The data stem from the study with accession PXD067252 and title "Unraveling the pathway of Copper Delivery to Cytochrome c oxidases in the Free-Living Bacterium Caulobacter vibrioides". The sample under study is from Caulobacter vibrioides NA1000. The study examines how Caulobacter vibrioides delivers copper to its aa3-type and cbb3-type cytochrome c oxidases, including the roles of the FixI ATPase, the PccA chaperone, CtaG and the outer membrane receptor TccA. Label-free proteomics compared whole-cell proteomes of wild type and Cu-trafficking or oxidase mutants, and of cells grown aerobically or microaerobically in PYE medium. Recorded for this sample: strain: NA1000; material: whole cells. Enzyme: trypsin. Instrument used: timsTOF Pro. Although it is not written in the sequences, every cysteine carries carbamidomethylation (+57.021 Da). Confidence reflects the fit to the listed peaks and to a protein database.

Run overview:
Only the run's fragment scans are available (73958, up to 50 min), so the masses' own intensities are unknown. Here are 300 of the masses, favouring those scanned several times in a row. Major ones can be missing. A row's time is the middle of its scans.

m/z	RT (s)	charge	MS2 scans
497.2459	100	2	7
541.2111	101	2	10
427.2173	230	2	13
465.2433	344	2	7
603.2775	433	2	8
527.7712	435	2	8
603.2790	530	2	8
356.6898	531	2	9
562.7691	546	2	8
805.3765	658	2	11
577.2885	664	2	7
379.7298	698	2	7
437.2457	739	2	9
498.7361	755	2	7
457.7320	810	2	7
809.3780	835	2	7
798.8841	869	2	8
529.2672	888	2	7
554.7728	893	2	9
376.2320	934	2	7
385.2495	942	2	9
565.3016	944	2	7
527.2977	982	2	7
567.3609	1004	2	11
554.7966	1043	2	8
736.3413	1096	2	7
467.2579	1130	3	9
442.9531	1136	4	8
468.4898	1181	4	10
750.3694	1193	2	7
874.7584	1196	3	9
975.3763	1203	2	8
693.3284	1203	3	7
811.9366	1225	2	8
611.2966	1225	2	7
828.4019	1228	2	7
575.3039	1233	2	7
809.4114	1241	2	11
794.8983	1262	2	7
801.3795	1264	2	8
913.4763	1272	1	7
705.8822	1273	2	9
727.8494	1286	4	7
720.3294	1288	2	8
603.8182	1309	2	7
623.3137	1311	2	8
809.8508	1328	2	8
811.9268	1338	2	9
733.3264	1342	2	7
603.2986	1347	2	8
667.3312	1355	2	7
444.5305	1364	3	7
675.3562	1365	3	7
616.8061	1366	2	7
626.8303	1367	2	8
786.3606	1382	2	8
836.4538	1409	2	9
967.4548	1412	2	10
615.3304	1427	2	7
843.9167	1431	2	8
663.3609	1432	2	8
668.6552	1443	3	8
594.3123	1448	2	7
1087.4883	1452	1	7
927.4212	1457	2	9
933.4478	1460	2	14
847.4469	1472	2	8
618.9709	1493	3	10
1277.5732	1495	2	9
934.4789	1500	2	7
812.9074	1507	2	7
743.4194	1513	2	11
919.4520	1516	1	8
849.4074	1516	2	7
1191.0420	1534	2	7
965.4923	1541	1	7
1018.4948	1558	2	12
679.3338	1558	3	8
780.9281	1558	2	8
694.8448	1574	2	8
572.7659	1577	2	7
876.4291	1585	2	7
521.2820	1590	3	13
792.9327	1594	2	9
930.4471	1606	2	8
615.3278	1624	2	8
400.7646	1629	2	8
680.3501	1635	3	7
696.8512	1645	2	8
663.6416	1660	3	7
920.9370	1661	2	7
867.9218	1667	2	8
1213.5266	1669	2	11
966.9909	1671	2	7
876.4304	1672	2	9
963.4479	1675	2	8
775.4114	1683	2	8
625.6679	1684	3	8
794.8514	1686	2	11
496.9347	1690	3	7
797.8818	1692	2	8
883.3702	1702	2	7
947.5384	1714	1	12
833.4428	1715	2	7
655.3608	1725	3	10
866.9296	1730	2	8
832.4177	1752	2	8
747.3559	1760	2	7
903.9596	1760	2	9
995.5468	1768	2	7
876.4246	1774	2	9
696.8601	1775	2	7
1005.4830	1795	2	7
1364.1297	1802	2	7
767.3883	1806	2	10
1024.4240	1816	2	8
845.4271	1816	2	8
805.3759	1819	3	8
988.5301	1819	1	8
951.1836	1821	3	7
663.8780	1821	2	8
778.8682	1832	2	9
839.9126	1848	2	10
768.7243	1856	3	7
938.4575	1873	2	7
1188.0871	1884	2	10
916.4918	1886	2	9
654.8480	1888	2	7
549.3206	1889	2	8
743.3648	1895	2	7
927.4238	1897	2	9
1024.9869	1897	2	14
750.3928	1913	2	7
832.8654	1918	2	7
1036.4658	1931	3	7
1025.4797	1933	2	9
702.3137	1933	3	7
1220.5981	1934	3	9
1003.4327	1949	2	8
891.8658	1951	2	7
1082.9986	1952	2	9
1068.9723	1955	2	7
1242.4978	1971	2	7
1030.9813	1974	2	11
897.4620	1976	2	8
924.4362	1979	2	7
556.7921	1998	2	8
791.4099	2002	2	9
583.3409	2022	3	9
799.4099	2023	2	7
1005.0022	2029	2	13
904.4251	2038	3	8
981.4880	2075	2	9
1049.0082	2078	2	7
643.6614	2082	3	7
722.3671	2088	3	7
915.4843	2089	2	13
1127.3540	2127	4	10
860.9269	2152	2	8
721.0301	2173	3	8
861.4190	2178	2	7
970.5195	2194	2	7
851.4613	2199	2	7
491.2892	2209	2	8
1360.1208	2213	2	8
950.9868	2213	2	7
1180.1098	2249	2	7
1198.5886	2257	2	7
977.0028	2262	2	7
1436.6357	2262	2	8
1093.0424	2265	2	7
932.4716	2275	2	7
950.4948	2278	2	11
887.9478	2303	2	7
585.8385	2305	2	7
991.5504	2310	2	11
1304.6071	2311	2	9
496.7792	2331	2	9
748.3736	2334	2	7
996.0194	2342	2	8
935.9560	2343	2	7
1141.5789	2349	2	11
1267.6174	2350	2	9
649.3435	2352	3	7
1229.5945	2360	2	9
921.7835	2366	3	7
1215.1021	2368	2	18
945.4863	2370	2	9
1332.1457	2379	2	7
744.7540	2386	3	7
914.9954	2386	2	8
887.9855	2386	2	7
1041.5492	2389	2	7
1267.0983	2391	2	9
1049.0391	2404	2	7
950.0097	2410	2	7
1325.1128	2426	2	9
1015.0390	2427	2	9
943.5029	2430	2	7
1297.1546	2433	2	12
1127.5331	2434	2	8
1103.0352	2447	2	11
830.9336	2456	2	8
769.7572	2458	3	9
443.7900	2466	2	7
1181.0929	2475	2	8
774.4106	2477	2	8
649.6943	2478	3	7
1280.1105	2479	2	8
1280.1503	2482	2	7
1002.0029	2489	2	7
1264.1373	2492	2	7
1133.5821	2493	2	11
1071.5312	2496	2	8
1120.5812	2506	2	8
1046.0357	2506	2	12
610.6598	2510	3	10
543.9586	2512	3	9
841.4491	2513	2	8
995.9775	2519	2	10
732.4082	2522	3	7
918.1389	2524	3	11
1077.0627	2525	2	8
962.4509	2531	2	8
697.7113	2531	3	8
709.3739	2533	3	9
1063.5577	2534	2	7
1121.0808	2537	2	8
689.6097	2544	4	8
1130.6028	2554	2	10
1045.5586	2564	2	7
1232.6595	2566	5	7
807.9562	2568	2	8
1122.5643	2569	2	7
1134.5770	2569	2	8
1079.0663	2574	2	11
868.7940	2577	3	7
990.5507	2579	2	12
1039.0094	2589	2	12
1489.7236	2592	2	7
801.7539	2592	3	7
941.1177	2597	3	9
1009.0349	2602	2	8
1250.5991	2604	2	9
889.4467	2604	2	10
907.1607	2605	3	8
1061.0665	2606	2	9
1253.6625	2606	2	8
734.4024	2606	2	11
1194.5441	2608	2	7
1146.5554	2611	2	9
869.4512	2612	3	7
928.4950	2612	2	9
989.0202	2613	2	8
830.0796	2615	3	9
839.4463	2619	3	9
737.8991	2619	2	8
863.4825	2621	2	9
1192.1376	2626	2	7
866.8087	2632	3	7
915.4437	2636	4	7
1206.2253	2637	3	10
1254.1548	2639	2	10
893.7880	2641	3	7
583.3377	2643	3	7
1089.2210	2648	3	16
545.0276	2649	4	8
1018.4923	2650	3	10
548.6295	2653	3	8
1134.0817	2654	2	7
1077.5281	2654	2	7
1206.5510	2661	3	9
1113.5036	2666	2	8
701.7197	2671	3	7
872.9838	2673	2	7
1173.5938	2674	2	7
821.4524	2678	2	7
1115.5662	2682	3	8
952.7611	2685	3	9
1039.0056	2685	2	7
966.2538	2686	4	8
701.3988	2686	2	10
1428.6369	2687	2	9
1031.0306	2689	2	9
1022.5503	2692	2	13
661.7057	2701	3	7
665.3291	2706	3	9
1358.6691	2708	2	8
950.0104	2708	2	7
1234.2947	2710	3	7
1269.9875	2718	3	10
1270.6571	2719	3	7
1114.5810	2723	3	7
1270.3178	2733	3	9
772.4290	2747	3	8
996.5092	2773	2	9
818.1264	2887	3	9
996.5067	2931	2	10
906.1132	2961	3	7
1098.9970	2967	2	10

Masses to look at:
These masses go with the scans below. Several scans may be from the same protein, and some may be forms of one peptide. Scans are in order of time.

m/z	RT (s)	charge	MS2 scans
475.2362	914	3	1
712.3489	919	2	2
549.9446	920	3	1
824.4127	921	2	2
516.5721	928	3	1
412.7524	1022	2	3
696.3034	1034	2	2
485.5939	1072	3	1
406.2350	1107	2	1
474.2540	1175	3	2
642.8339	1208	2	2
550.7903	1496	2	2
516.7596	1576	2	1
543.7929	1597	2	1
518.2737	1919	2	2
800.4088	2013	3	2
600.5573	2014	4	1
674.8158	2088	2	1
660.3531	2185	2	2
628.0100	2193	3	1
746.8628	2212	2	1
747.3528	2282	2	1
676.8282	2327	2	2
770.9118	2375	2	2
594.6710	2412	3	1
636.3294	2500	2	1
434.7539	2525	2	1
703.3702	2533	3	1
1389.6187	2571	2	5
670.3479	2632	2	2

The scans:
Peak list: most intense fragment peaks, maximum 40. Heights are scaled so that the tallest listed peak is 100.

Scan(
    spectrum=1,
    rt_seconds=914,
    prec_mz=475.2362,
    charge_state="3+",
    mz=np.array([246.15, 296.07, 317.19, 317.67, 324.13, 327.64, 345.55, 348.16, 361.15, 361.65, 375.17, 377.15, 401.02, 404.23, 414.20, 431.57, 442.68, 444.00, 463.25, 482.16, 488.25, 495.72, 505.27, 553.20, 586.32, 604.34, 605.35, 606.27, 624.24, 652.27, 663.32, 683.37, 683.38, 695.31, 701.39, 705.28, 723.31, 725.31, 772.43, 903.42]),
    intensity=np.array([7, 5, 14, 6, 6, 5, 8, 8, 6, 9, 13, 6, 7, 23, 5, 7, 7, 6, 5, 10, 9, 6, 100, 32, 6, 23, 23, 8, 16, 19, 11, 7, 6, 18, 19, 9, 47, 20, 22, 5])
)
Peak labels:
m/z 505.27: y5
m/z 723.31: b7
m/z 604.34: y6
m/z 404.23: y4
m/z 772.43: y8
m/z 701.39: y7
m/z 652.27: b6
m/z 695.31: a7
m/z 317.19: y3
m/z 482.16: int(NDHD)
m/z 488.25: y5-NH3
m/z 246.15: y2
m/z 683.38: y7-H2O
Ranked matches: {"VANDHDAPVTSAAR": "99%"}
Source protein: Uncharacterized protein (CCNA_01779, A0A0H3C8T3)

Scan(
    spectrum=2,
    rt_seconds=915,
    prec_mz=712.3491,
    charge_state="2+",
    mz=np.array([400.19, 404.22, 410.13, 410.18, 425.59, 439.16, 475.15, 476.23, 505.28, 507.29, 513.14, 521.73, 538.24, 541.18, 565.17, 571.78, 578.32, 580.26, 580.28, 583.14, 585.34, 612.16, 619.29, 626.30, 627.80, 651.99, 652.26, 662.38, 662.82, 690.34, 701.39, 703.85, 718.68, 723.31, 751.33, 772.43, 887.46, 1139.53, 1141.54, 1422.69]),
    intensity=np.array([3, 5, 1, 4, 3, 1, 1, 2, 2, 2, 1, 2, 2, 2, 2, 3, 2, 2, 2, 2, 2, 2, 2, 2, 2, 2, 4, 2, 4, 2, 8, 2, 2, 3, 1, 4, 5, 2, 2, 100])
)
The same neutral mass as scan 1, at another charge and at about the same time. Recurring here: scan 1's b6, b7, y4, y5, y7 and y8.
Peak labels:
m/z 701.39: y7
m/z 404.22: y4
m/z 887.46: y9
m/z 772.43: y8
m/z 662.82: y13^2+
m/z 652.26: b6
m/z 723.31: b7
m/z 703.85: p-NH3^2+
m/z 505.28: y5
m/z 1139.53: y11
Ranked matches: {"VANDHDAPVTSAAR": "99%"}
Source protein: Uncharacterized protein (CCNA_01779, A0A0H3C8T3)

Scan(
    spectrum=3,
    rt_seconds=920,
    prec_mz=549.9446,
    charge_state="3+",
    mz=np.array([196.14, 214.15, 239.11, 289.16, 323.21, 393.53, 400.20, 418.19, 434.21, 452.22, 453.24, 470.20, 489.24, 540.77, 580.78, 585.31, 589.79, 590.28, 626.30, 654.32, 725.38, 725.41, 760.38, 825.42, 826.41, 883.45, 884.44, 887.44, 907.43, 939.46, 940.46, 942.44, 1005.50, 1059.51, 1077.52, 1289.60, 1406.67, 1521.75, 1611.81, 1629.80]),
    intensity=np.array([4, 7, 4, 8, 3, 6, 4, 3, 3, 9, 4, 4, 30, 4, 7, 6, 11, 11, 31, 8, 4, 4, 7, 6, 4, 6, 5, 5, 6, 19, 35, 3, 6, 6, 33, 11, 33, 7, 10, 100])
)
Peak labels:
m/z 940.46: y9
m/z 1406.67: y13
m/z 1077.52: y10
m/z 626.30: y5
m/z 489.24: y4
m/z 589.79: y11^2+
m/z 1289.60: y12-H2O
m/z 289.16: y2
m/z 654.32: y12^2+
m/z 760.38: y14^2+
m/z 580.78: y11-H2O^2+
m/z 214.15: a2
m/z 1005.50: b10-NH3
m/z 1059.51: y10-H2O
m/z 883.45: y8
m/z 239.11: int(TH)
m/z 725.38: y6
m/z 826.41: y7
m/z 400.20: y3-H2O
m/z 323.21: b3-H2O
Ranked matches: {"QIVETHGGTVHAENR": "99%"}
Source protein: histidine kinase (chvG, A0A0H3C4S8)

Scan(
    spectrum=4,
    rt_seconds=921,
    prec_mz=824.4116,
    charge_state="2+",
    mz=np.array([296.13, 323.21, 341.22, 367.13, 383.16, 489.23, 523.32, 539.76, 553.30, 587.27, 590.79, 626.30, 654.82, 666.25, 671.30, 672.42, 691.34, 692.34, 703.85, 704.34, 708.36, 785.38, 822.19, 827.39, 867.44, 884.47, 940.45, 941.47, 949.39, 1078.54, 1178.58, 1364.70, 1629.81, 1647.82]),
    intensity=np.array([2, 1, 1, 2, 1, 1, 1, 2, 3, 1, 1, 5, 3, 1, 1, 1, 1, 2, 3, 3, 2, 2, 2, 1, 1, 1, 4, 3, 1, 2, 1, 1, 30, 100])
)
The same neutral mass as scan 3, in a different charge state and at about the same time. Shared peaks include that scan's y4, y5 and y9.
Peak labels:
m/z 1647.82: p
m/z 626.30: y5
m/z 940.45: y9
m/z 703.85: y13^2+
m/z 553.30: b5-H2O
m/z 708.36: b6
m/z 1178.58: y11
m/z 691.34: b6-NH3
m/z 323.21: b3-H2O
m/z 341.22: b3
m/z 489.23: y4
Ranked matches: {"QIVETHGGTVHAENR": "90%"}
Source protein: histidine kinase (chvG, A0A0H3C4S8)

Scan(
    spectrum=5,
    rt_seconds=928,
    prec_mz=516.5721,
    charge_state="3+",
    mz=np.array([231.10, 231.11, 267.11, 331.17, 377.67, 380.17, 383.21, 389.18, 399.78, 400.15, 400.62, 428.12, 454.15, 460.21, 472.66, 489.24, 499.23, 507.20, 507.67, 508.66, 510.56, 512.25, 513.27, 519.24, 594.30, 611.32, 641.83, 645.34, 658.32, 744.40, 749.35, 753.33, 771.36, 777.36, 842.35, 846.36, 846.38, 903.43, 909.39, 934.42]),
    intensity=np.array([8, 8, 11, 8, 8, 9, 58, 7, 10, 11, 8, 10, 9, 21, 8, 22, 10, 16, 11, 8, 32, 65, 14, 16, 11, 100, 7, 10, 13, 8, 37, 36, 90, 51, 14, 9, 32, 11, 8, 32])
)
Peak labels:
m/z 611.32: y5
m/z 771.36: y6
m/z 512.25: y4
m/z 383.21: y3
m/z 777.36: b7
m/z 753.33: y6-H2O
m/z 934.42: y7
m/z 510.56: p-H2O^3+
m/z 460.21: b4
m/z 594.30: y5-NH3
m/z 267.11: int(EH)
m/z 499.23: b5-H2O
m/z 380.17: b7-H2O^2+
m/z 331.17: b3
m/z 377.67: y6-NH3^2+
m/z 389.18: b7^2+
Ranked matches: {"RSSEGPYCVEHAR": "99%"}
Source protein: Cell cycle regulatory protein GcrA (gcrA, A0A0H3C9J4)

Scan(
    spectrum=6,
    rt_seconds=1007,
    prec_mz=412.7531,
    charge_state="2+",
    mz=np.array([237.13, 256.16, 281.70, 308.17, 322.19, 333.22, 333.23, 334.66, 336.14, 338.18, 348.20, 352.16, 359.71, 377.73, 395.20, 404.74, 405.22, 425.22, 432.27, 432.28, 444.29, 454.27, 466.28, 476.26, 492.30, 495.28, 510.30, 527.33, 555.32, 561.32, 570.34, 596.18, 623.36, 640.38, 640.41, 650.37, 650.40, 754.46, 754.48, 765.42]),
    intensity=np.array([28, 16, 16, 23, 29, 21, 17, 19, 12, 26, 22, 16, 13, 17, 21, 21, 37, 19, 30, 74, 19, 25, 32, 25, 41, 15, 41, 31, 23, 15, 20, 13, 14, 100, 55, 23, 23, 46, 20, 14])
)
Peak labels:
m/z 640.38: y6
m/z 432.28: y4
m/z 492.30: b5
m/z 322.19: int(IAH)
m/z 333.22: y3
m/z 395.20: int(AHVS)
m/z 256.16: b3
m/z 561.32: b6-H2O
m/z 623.36: y6-NH3
Ranked matches: {"AIAHVSVK": "95%"}
Source protein: Acetyl-CoA acetyltransferase (CCNA_01499, A0A0H3C9J3)

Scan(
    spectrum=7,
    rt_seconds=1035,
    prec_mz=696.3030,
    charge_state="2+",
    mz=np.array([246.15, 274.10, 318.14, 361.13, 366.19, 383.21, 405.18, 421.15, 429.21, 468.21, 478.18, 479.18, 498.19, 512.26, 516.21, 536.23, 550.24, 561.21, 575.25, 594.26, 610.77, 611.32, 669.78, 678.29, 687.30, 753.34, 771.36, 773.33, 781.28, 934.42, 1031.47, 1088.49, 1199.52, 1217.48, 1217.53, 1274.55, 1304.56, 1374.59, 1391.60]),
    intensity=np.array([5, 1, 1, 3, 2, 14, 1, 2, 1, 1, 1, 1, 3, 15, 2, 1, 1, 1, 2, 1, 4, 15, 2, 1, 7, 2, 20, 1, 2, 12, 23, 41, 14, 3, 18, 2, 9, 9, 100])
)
Against scan 5, the neutral mass is about 156.10 Da lighter. Recurring here: that scan's y3, y4, y5, y6 and y7.
Peak labels:
m/z 1391.60: p
m/z 1088.49: y9
m/z 1031.47: y8
m/z 771.36: y6
m/z 1217.53: y10
m/z 512.26: y4
m/z 611.32: y5
m/z 1199.52: y10-H2O
m/z 383.21: y3
m/z 934.42: y7
m/z 1304.56: y11
m/z 687.30: p-H2O^2+
m/z 246.15: y2
m/z 1217.48: b11
m/z 361.13: b4
m/z 753.34: y6-H2O
m/z 781.28: b7
m/z 366.19: y3-NH3
m/z 318.14: int(GPY)
m/z 536.23: y9-NH3^2+
m/z 274.10: int(SEG)
m/z 478.18: int(GPYC)
Ranked matches: {"SSEGPYCVEHAR": "99%"}
Source protein: Cell cycle regulatory protein GcrA (gcrA, A0A0H3C9J4)

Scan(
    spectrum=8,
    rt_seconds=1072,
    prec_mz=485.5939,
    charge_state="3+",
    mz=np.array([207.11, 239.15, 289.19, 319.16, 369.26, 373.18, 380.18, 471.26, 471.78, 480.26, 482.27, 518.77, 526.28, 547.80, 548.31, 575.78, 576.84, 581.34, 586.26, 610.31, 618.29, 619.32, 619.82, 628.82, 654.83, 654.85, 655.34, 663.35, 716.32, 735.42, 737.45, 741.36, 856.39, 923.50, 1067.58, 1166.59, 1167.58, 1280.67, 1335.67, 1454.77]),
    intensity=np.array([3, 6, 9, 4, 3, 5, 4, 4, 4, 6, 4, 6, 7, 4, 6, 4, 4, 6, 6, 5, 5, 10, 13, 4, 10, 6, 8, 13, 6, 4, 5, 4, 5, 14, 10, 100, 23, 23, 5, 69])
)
Peak labels:
m/z 1166.59: b10
m/z 1454.77: p
m/z 923.50: b8
m/z 619.82: b11^2+ iso1
m/z 619.32: b11^2+
m/z 289.19: y3
m/z 526.28: b9^2+
m/z 581.34: b5
m/z 654.85: b12^2+
m/z 239.15: b2-NH3
m/z 610.31: b11-H2O^2+
m/z 737.45: b6
m/z 482.27: int(RLPD)
m/z 369.26: b3
Ranked matches: {"VRLPDRADQDAAK": "99%"}
Source protein: Lysine--tRNA ligase (lysS, B8GXH3)

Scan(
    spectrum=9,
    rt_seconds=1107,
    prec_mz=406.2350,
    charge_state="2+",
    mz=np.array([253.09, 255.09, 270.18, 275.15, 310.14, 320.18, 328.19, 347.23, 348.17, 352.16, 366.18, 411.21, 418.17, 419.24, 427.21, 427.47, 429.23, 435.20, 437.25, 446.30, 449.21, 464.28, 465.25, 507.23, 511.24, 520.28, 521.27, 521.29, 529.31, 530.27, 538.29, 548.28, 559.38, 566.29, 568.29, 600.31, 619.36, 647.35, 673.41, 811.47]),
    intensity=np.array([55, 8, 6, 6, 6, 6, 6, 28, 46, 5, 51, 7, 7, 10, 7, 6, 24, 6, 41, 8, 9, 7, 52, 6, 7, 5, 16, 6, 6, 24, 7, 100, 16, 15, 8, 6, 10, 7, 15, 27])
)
Peak labels:
m/z 548.28: b5-H2O
m/z 253.09: b2
m/z 465.25: b4
m/z 366.18: b3
m/z 348.17: b3-H2O
m/z 437.25: a4
m/z 347.23: y3
m/z 811.47: p
m/z 429.23: int(DLVT)
m/z 559.38: y5
m/z 566.29: b5
m/z 446.30: y4
m/z 647.35: b6-H2O
m/z 328.19: int(DLV)
Ranked matches: {"HDLVTVK": "98%"}
Source protein: Acetyl-CoA acetyltransferase (CCNA_01499, A0A0H3C9J3)

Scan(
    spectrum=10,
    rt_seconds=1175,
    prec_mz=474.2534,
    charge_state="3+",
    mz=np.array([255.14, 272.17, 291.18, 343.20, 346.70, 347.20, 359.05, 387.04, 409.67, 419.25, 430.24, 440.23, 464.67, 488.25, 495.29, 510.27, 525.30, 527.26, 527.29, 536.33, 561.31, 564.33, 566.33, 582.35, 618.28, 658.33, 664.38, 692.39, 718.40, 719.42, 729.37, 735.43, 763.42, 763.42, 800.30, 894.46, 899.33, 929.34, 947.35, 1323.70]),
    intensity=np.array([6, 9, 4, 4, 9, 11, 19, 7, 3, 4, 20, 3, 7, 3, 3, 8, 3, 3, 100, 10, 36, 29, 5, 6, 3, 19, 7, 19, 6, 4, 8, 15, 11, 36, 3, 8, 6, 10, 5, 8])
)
Peak labels:
m/z 527.29: y5
m/z 763.42: b8
m/z 564.33: b6
m/z 430.24: y4
m/z 692.39: b7
m/z 658.33: y6
m/z 735.43: a8
m/z 536.33: a6
m/z 346.70: b7^2+
m/z 272.17: y2
m/z 510.27: y5-NH3
m/z 729.37: y7
m/z 1323.70: y13
m/z 894.46: b9
m/z 255.14: y2-NH3
m/z 343.20: y3
Ranked matches: {"PARPAAQAMPSAPR": "99%"}
Source protein: Cell cycle regulatory protein GcrA (gcrA, A0A0H3C9J4)

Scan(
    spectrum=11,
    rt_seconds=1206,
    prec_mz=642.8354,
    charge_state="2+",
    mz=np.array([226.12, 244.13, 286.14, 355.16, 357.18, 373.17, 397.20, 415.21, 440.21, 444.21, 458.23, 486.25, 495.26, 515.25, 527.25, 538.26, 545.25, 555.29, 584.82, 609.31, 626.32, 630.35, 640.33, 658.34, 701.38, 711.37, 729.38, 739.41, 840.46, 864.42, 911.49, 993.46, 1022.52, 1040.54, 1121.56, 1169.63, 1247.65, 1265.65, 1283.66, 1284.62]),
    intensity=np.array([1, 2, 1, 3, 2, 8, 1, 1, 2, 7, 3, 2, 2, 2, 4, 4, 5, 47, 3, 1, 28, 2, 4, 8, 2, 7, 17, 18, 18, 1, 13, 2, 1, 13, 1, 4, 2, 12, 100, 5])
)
Peak labels: nothing assigned
Ranked matches: unassigned
A peptide near this m/z would explain some peaks: DKEATLAPPGER [z=2] - b2 244.13, b3 373.17, b4 444.21, y4 458.23, b5 545.25, y5 555.29, y6 626.32, b6 658.34, b7 729.38, y7 739.41, y8 840.46, y9 911.49, y10 1040.54

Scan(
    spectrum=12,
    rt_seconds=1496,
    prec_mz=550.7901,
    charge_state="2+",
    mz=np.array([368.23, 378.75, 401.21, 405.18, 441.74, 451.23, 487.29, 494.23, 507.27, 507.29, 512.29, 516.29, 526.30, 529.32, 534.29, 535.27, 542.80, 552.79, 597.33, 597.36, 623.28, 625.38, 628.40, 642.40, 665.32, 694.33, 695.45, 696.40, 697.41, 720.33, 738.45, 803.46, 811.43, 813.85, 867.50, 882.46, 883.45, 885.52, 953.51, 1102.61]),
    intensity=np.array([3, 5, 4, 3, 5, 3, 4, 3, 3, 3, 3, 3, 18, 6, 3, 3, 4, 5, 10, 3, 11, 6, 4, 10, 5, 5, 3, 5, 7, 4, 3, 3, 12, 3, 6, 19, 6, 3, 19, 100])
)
Peak labels:
m/z 953.51: y9
m/z 882.46: y8
m/z 526.30: y4
m/z 811.43: y7
m/z 597.33: y5
m/z 441.74: y8^2+
m/z 696.40: y6
m/z 694.33: b7-H2O
m/z 405.18: b4
m/z 451.23: int(AHEI)
Ranked matches: {"FAADVAHEIK": "99%"}
Source protein: histidine kinase (chvG, A0A0H3C4S8)

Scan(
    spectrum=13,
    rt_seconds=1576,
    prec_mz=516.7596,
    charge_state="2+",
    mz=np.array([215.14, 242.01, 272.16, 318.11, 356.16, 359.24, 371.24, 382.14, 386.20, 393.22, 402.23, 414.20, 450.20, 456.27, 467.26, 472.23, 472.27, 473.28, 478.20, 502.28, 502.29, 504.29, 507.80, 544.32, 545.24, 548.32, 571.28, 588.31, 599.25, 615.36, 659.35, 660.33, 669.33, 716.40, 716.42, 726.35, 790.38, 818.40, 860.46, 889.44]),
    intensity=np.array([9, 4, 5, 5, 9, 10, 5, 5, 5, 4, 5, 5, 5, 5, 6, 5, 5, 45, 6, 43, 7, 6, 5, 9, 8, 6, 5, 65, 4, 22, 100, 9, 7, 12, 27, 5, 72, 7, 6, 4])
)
Peak labels:
m/z 502.28: y4
m/z 716.42: y6
m/z 615.36: y5
m/z 860.46: y8
m/z 402.23: y7^2+
m/z 371.24: y3
m/z 393.22: y7-H2O^2+
Ranked matches: {"GDGSTIMVPR": "98%"}
Source protein: Flagellar M-ring protein (fliF, Q04954)
Probable co-eluting peptide: EIMADNLAR [z=2] - y3 359.24, y4 473.28, y5 588.31, y6 659.35, y7 790.38

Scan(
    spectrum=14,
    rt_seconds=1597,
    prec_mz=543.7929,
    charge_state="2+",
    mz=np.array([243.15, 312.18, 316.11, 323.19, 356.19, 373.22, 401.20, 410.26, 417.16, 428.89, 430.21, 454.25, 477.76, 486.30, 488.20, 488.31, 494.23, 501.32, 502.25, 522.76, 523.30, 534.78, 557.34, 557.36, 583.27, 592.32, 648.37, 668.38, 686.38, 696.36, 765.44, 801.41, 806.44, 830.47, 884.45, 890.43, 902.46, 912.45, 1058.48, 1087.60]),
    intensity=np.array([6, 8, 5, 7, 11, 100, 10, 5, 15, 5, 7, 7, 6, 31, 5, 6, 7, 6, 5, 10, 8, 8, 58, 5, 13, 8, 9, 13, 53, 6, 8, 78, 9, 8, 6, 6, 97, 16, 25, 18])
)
Peak labels:
m/z 373.22: y3
m/z 902.46: y8
m/z 801.41: y7
m/z 557.34: y5
m/z 686.38: y6
m/z 486.30: y4
m/z 417.16: int(TDEA)
m/z 668.38: y6-H2O
m/z 583.27: b6-H2O
m/z 356.19: y3-NH3
m/z 401.20: b4
m/z 534.78: p-H2O^2+
m/z 884.45: y8-H2O
m/z 696.36: b7-H2O
Ranked matches: {"ALTDEAIPTR": "99%"}
Source protein: Lysine--tRNA ligase (lysS, B8GXH3)

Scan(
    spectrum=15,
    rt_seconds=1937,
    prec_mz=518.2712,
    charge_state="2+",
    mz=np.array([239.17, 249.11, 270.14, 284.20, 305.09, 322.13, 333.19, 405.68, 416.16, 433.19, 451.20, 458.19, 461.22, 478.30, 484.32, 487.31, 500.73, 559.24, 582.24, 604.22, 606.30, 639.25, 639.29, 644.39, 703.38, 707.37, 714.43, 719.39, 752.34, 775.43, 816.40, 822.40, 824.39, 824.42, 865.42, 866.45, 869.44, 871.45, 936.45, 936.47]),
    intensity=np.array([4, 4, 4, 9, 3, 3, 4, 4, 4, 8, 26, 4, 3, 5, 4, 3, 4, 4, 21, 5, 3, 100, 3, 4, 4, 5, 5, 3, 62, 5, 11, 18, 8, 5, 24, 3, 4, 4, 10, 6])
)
Peak labels:
m/z 639.25: y6
m/z 752.34: y7
m/z 451.20: y4
m/z 865.42: y8
m/z 582.24: y5
m/z 284.20: b3
m/z 433.19: y4-H2O
m/z 936.47: y9
Ranked matches: {"VAILGMGCSK": "99%"}
Source protein: Acetyl-CoA acetyltransferase (CCNA_01499, A0A0H3C9J3)

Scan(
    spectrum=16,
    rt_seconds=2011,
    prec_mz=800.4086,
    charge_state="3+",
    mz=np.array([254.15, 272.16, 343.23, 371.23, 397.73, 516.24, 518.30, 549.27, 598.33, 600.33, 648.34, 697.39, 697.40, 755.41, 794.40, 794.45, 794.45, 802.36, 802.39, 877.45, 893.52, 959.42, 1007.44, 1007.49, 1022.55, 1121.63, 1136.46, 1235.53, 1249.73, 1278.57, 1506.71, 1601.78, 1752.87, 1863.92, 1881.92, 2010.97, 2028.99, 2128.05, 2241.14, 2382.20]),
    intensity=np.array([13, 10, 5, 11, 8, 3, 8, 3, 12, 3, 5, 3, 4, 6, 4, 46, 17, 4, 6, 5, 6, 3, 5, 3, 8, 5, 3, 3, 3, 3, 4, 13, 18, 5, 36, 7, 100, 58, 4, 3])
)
Peak labels:
m/z 2028.99: y19
m/z 2128.05: y20
m/z 1881.92: y18
m/z 1752.87: y17
m/z 794.45: y8
m/z 254.15: b3-H2O
m/z 598.33: y6
m/z 371.23: b4
m/z 272.16: b3
m/z 397.73: y8^2+
m/z 1022.55: y10
m/z 518.30: b5
m/z 2010.97: y19-H2O
m/z 893.52: y9
m/z 1863.92: y18-H2O
m/z 1121.63: y11
m/z 2241.14: y21
m/z 1506.71: b14
m/z 794.40: p-H2O^3+
m/z 697.40: y7
m/z 697.39: y14^2+
m/z 1249.73: y12
m/z 1278.57: b12
Ranked matches: {"GTIVFEDEDGSKVEVPVTGGHVK": "99%"}
Source protein: Lysine--tRNA ligase (lysS, B8GXH3)

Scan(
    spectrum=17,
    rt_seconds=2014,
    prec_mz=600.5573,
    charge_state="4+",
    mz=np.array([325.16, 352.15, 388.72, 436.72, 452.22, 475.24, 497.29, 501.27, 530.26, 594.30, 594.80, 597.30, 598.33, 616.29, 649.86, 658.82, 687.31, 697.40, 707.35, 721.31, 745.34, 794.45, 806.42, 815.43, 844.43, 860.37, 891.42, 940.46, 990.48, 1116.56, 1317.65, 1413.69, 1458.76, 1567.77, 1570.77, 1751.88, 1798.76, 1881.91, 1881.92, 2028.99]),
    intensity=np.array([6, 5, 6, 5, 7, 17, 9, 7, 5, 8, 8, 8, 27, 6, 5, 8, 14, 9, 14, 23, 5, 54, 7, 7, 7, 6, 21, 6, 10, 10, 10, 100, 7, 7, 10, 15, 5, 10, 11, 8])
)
The same neutral mass as scan 16, in a different charge state and at about the same time. Recurring here: scan 16's y6, y7, y8, y18 and y19.
Peak labels:
m/z 794.45: y8
m/z 598.33: y6
m/z 891.42: b8
m/z 1881.91: y18
m/z 497.29: y5
m/z 697.40: y7
m/z 2028.99: y19
m/z 388.72: y8-H2O^2+
m/z 745.34: b14-NH3^2+
Ranked matches: {"GTIVFEDEDGSKVEVPVTGGHVK": "90%"}
Source protein: Lysine--tRNA ligase (lysS, B8GXH3)
Probable co-eluting peptide: KDQADYIGVPEAGPFKPDHYR [z=4] - y3 475.24, b6 721.31, b9 990.48, y9 1116.56, y12 1413.69

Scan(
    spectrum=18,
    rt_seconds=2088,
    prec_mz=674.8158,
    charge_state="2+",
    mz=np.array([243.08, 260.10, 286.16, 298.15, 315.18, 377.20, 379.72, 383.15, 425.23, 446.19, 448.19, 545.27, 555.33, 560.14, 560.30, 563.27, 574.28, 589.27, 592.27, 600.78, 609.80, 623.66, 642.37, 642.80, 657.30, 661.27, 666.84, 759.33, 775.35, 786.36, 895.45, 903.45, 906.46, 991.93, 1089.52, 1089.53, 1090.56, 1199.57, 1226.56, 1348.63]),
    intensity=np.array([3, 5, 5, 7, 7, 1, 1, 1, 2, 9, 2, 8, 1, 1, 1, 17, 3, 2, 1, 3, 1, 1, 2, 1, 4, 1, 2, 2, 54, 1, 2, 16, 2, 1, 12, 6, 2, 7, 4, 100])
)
Peak labels:
m/z 1348.63: p
m/z 775.35: y6
m/z 563.27: y4
m/z 903.45: y7
m/z 446.19: b3
m/z 545.27: y8^2+
m/z 1199.57: y9-H2O
m/z 315.18: int(WK)
m/z 1089.53: y8
m/z 260.10: b2
m/z 574.28: b4
m/z 243.08: b2-NH3
m/z 600.78: y9-NH3^2+
m/z 786.36: b6
m/z 377.20: y3
m/z 661.27: y5-NH3
Ranked matches: {"MQWKPDWAMR": "99%"}
Source protein: Lysine--tRNA ligase (lysS, B8GXH3)

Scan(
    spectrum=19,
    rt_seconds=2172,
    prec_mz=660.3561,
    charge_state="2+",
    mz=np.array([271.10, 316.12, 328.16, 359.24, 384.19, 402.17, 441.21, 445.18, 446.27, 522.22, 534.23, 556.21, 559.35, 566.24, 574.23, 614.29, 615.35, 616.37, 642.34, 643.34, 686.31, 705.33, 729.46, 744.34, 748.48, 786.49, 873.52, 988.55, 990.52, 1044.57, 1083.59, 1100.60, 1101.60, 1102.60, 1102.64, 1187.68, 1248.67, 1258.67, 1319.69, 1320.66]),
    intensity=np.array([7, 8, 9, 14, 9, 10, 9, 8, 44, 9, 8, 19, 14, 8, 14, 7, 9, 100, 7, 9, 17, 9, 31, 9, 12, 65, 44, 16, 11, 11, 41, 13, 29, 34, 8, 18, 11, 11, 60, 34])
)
Peak labels:
m/z 616.37: y6
m/z 786.49: y8
m/z 1319.69: p
m/z 446.27: y4
m/z 873.52: y9
m/z 1083.59: y12-H2O
m/z 1102.60: y12 iso1
m/z 729.46: y7
m/z 1101.60: y12
m/z 574.23: b7-NH3
m/z 359.24: y3
m/z 559.35: y5
m/z 1044.57: y11
m/z 1248.67: y13
m/z 744.34: b9-NH3
m/z 534.23: b6
Ranked matches: {"AFGGNSGLGLSIAR": "99%"}
Source protein: histidine kinase (chvG, A0A0H3C4S8)

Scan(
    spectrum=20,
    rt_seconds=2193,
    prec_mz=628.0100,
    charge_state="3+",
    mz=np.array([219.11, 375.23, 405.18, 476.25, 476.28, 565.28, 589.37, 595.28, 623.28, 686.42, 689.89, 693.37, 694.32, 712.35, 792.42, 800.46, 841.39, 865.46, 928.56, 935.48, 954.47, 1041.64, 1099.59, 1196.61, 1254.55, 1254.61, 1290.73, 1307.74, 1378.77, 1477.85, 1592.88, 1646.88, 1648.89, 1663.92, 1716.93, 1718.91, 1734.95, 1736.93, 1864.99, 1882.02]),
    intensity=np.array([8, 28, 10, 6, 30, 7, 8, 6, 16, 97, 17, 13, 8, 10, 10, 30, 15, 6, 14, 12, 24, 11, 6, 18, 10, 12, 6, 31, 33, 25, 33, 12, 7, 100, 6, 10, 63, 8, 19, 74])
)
Against scan 12, the neutral mass is about 781.44 Da heavier. The peaks in common include scan 12's b4. Shifted by that mass: that scan's y4 to 1307.74 (y11 here), y5 to 1378.77 (y12 here), y6 to 1477.85 (y13 here), y7 to 1592.88 (y14 here), y8 to 1663.92 (y15 here).
Peak labels:
m/z 1663.92: y15
m/z 686.42: y6
m/z 1882.02: p
m/z 1734.95: y16
m/z 1378.77: y12
m/z 1592.88: y14
m/z 1307.74: y11
m/z 476.28: y4
m/z 800.46: y7
m/z 375.23: y3
m/z 1477.85: y13
m/z 954.47: b9
m/z 1196.61: b11
m/z 689.89: y12^2+
m/z 841.39: b8
m/z 928.56: y8
m/z 1646.88: y15-NH3
m/z 1041.64: y9
m/z 405.18: b4
m/z 712.35: b7
m/z 589.37: y5
m/z 694.32: b7-H2O
m/z 219.11: b2
m/z 1290.73: y11-NH3
m/z 1716.93: y16-H2O
Ranked matches: {"FAADVAHEIKNPLTSIR": "99%"}
Source protein: histidine kinase (chvG, A0A0H3C4S8)

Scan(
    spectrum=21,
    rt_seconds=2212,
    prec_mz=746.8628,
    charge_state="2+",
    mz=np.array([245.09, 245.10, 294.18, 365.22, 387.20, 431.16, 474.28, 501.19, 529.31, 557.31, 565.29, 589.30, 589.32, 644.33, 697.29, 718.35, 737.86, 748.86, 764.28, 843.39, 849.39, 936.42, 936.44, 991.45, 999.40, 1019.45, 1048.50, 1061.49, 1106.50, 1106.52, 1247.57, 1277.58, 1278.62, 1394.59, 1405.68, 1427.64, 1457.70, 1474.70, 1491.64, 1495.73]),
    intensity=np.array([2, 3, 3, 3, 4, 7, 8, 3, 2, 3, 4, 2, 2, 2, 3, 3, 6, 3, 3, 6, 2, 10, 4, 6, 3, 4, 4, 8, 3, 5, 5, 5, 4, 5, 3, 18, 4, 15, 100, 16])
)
Peak labels:
m/z 936.42: y7
m/z 474.28: y3
m/z 991.45: a10
m/z 737.86: p-H2O^2+
m/z 1106.52: y9
m/z 1277.58: y11
m/z 387.20: b4
m/z 1019.45: b10
m/z 718.35: y5
m/z 557.31: b6
m/z 1405.68: y12
m/z 589.30: y4
m/z 849.39: y6
m/z 644.33: b7
Ranked matches: {"SKGNGLSMEDWLR": "99%"}
Source protein: Lysine--tRNA ligase (lysS, B8GXH3)

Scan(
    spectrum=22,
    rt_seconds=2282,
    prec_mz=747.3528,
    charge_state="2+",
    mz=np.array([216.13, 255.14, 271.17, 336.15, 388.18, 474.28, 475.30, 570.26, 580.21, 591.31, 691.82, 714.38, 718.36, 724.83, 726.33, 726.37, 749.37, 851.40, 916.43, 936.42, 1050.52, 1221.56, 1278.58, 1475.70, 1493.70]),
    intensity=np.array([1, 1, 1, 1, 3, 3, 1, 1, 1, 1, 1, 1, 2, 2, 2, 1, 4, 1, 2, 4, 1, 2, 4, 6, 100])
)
Relative to scan 21, the neutral mass is about 0.98 Da heavier. Recurring here: that scan's y3, y5 and y7. Moved by the same mass: scan 21's b4 to 388.18, y11 to 1278.58.
Peak labels:
m/z 1493.70: p
m/z 1278.58: y11
m/z 936.42: y7
m/z 474.28: y3
m/z 388.18: b4
m/z 718.36: y5
m/z 1221.56: y10
m/z 271.17: y2-NH3
m/z 255.14: b3-H2O
m/z 216.13: b2
Ranked matches: {"SKGN[+0.9840]GLSMEDWLR": "90%"}
Source protein: Lysine--tRNA ligase (lysS, B8GXH3)

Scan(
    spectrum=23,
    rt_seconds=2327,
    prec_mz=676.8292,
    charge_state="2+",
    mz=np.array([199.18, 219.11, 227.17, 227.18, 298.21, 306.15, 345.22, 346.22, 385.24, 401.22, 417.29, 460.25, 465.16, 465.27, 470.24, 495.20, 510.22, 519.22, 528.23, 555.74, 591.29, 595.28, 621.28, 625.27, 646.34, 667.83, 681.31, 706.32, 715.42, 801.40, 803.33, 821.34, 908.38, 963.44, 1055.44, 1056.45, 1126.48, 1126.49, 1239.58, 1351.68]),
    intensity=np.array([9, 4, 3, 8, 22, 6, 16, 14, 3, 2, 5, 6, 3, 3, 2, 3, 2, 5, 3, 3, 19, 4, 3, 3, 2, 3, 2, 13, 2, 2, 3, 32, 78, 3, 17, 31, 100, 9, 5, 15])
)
Peak labels:
m/z 1126.48: y10
m/z 908.38: y8
m/z 821.34: y7
m/z 298.21: b3
m/z 591.29: y5
m/z 1055.44: y9
m/z 345.22: y3
m/z 706.32: y6
m/z 199.18: a2
m/z 227.18: b2
m/z 306.15: int(AFS)
m/z 460.25: y4
m/z 1239.58: y11
m/z 519.22: y9-H2O^2+
m/z 803.33: y7-H2O
m/z 667.83: p-H2O^2+
m/z 528.23: y9^2+
Ranked matches: {"LIAFSDDMDGLR": "99%"}
Source protein: Lysine--tRNA ligase (lysS, B8GXH3)

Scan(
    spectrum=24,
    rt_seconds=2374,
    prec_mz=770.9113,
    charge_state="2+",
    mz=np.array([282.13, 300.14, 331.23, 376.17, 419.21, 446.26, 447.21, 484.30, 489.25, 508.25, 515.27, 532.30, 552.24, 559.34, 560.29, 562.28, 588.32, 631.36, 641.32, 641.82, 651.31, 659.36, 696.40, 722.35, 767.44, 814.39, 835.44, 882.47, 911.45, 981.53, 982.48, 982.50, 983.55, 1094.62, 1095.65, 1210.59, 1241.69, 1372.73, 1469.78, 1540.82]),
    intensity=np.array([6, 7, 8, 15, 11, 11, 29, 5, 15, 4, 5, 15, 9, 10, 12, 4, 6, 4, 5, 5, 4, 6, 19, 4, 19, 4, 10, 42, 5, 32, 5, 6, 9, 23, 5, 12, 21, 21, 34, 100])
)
Peak labels:
m/z 1540.82: p
m/z 882.47: y8
m/z 1469.78: y13
m/z 981.53: y9
m/z 447.21: b4
m/z 1094.62: y10
m/z 1241.69: y11
m/z 1372.73: y12
m/z 767.44: y7
m/z 696.40: y6
m/z 532.30: a5
m/z 489.25: int(PMFL)
m/z 376.17: int(PMF)
m/z 560.29: b5
m/z 1210.59: b11
m/z 446.26: y4
m/z 419.21: a4
m/z 559.34: y5
m/z 331.23: y3
m/z 300.14: b3
m/z 588.32: int(PMFLV)
m/z 282.13: b3-H2O
m/z 659.36: b6
m/z 641.32: b12^2+
m/z 982.48: b9
m/z 631.36: a6
Ranked matches: {"APMFLVDAHIDAIK": "99%"}
Source protein: Hpt domain-containing protein (CCNA_01278, A0A0H3C6Y4)

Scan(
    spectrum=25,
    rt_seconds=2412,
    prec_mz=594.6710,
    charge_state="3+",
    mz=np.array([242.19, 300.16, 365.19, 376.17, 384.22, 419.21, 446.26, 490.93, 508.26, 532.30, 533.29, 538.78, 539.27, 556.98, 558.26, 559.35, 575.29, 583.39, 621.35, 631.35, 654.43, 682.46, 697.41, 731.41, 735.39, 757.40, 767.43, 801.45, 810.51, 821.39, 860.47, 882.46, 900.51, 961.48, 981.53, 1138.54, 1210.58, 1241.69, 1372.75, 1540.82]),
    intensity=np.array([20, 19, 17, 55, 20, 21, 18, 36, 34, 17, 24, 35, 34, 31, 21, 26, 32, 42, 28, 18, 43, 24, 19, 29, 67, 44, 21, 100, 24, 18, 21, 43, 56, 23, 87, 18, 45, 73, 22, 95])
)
Relative to scan 24, this peptide measures about 241.18 Da heavier. Recurring here: scan 24's y4, y5, y7, y8, y9, y11 and y12.
Peak labels:
m/z 1540.82: y14
m/z 981.53: y9
m/z 1241.69: y11
m/z 735.39: y13^2+
m/z 376.17: int(PMF)
m/z 882.46: y8
m/z 621.35: y11^2+
m/z 559.35: y5
m/z 1372.75: y12
m/z 767.43: y7
m/z 242.19: b2
m/z 384.22: y7^2+
m/z 300.16: int(IDA)
m/z 446.26: y4
Ranked matches: {"LKAPMFLVDAHIDAIK": "99%"}
Source protein: Hpt domain-containing protein (CCNA_01278, A0A0H3C6Y4)

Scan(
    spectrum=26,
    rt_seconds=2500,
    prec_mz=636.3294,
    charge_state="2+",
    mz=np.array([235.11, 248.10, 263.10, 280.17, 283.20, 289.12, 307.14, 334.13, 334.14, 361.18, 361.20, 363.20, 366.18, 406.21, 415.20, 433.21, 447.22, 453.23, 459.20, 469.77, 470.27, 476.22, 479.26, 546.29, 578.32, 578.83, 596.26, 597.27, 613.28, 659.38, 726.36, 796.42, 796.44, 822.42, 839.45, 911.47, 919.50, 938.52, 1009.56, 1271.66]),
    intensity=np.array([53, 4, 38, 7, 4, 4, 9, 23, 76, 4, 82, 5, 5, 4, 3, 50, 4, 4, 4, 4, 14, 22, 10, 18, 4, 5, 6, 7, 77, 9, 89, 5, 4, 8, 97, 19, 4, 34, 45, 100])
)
Peak labels:
m/z 1271.66: p
m/z 839.45: y6
m/z 726.36: y5
m/z 361.20: y2
m/z 613.28: y4
m/z 334.14: b3
m/z 235.11: a2
m/z 433.21: b4
m/z 1009.56: y8
m/z 263.10: b2
m/z 938.52: y7
m/z 476.22: y3
m/z 911.47: b8
m/z 546.29: b5
m/z 479.26: int(LLHD)
m/z 659.38: b6
m/z 822.42: y6-NH3
m/z 596.26: y4-NH3
m/z 366.18: int(LHD)
m/z 578.83: y9^2+
m/z 469.77: y7^2+
m/z 796.44: b7
m/z 459.20: y3-NH3
m/z 415.20: b4-H2O
Ranked matches: {"DFAVLLHDWR": "99%"}
Source protein: Lysophospholipase L2 (CCNA_02336, A0A0H3CAE8)

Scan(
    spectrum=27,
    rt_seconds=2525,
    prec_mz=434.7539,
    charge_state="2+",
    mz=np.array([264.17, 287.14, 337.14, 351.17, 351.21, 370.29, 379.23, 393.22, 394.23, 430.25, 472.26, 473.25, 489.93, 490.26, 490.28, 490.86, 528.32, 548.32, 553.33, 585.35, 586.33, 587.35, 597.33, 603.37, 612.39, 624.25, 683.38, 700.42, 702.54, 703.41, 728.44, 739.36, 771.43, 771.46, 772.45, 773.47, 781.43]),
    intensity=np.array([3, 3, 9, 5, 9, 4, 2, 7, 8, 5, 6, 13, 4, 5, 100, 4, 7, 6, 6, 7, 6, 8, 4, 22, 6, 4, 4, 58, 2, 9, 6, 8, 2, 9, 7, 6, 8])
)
Peak labels:
m/z 490.28: y4
m/z 700.42: y6
m/z 603.37: y5
m/z 473.25: y4-NH3
m/z 771.46: y7
m/z 393.22: y3
m/z 472.26: y4-H2O
m/z 586.33: y5-NH3
m/z 683.38: y6-NH3
m/z 379.23: b4
Ranked matches: {"PAPLPAFR": "99%"}
Source protein: Cell cycle regulatory protein GcrA (gcrA, A0A0H3C9J4)

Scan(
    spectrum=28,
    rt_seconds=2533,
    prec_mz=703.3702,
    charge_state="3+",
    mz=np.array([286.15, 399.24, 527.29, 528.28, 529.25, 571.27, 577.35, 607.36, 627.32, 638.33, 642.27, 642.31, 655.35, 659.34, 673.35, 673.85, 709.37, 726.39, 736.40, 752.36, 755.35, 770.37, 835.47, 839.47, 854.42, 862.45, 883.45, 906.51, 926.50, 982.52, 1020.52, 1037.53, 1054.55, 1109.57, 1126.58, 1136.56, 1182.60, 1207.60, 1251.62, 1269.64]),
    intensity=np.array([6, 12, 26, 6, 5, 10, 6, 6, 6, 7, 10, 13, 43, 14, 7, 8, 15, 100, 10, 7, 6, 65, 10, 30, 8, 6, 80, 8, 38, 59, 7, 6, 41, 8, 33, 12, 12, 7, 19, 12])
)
Peak labels: nothing assigned
Ranked matches: unidentified
A peptide near this m/z would explain some peaks: SIADDAVETFLAR [z=2] - y5 607.36, y6 736.40, y7 835.47, y8 906.51, y10 1136.56, y11 1207.60

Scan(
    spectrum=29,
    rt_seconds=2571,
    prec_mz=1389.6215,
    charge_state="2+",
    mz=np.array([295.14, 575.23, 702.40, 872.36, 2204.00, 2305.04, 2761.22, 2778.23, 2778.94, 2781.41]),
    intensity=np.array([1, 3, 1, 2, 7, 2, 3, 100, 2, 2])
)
Peak labels:
m/z 2778.23: p
m/z 2204.00: y20
m/z 575.23: b5
m/z 2305.04: y21
m/z 872.36: b8
m/z 702.40: y6
Ranked matches: {"TDEQTPAEEMPFEADDAAQEIEALK": "60%", "anything else": "40%"}
Source protein: Protein GrpE (grpE, B8GXP4), if the peptide is right

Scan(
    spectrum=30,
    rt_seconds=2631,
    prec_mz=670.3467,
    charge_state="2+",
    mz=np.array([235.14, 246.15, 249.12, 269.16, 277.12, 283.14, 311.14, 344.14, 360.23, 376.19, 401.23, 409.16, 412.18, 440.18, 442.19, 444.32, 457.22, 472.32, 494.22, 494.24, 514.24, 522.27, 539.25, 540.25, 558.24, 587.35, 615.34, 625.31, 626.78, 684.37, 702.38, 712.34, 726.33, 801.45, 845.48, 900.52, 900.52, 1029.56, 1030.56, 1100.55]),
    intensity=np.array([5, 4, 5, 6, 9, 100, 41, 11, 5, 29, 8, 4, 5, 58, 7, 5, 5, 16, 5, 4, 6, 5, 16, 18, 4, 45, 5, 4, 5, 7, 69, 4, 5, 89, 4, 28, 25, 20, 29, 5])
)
Peak labels:
m/z 283.14: a2
m/z 801.45: y7
m/z 702.38: y6
m/z 440.18: b3
m/z 587.35: y5
m/z 311.14: b2
m/z 376.19: int(FEV)
m/z 900.52: y8
m/z 1029.56: y9
m/z 472.32: y4
m/z 539.25: b4
m/z 277.12: int(FE)
m/z 401.23: y7^2+
m/z 684.37: y6-H2O
m/z 412.18: a3
m/z 249.12: int(FE-CO)
m/z 246.15: y2
Ranked matches: {"YFEVVDDLLAR": "99%"}
Source protein: Lysophospholipase L2 (CCNA_02336, A0A0H3CAE8)

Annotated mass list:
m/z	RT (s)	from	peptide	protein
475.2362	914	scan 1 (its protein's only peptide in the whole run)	VANDHDAPVTSAAR	Uncharacterized protein (A0A0H3C8T3) (rests on one peptide)
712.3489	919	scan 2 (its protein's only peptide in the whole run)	VANDHDAPVTSAAR	Uncharacterized protein (A0A0H3C8T3) (rests on one peptide)
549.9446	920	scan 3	QIVETHGGTVHAENR	chvG
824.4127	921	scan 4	QIVETHGGTVHAENR	chvG
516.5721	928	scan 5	RSSEGPYCVEHAR	gcrA
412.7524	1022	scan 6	AIAHVSVK	Acetyl-CoA acetyltransferase (A0A0H3C9J3)
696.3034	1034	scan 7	SSEGPYCVEHAR	gcrA
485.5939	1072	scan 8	VRLPDRADQDAAK	lysS
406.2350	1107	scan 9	HDLVTVK	Acetyl-CoA acetyltransferase (A0A0H3C9J3)
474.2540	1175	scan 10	PARPAAQAMPSAPR	gcrA
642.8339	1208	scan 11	unknown	-
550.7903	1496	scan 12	FAADVAHEIK	chvG
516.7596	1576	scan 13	GDGSTIMVPR	fliF
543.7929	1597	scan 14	ALTDEAIPTR	lysS
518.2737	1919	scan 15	VAILGMGCSK	Acetyl-CoA acetyltransferase (A0A0H3C9J3)
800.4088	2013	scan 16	GTIVFEDEDGSKVEVPVTGGHVK	lysS
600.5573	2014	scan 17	GTIVFEDEDGSKVEVPVTGGHVK	lysS
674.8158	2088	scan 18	MQWKPDWAMR	lysS
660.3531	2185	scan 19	AFGGNSGLGLSIAR	chvG
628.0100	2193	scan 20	FAADVAHEIKNPLTSIR	chvG
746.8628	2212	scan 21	SKGNGLSMEDWLR	lysS
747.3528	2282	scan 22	SKGN[+0.9840]GLSMEDWLR	lysS
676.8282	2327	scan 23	LIAFSDDMDGLR	lysS
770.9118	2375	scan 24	APMFLVDAHIDAIK	Hpt domain-containing protein (A0A0H3C6Y4)
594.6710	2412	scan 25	LKAPMFLVDAHIDAIK	Hpt domain-containing protein (A0A0H3C6Y4)
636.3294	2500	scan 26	DFAVLLHDWR	Lysophospholipase L2 (A0A0H3CAE8)
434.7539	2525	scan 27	PAPLPAFR	gcrA
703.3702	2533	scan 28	unknown	-
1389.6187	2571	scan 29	TDEQTPAEEMPFEADDAAQEIEALK (uncertain)	grpE, if the peptide is right
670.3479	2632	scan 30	YFEVVDDLLAR	Lysophospholipase L2 (A0A0H3CAE8)

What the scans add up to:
- Scans 3, 4, 12, 19 and 20: 4 peptides of histidine kinase (chvG, A0A0H3C4S8). These scans cover residues 303-319 and 485-513 of its 534 residues.
- Scans 5, 7, 10 and 27: 4 peptides of Cell cycle regulatory protein GcrA (gcrA, A0A0H3C9J4). These scans cover residues 64-77, 94-101 and 136-148 of its 173 residues.
- Scans 6, 9 and 15: 3 peptides of Acetyl-CoA acetyltransferase (CCNA_01499, A0A0H3C9J3). These scans cover residues 9-18, 169-176 and 237-243 of its 400 residues.
- Scans 8, 14, 16, 17, 18, 21, 22 and 23: 6 peptides of Lysine--tRNA ligase (lysS, B8GXH3). These scans cover residues 30-42, 96-117, 239-271 and 324-336 of its 552 residues.
- Scans 24 and 25: 2 peptides of Hpt domain-containing protein (CCNA_01278, A0A0H3C6Y4). These scans cover residues 113-128 of its 162 residues.
- Scans 26 and 30: 2 peptides of Lysophospholipase L2 (CCNA_02336, A0A0H3CAE8). These scans cover residues 60-80 of its 326 residues.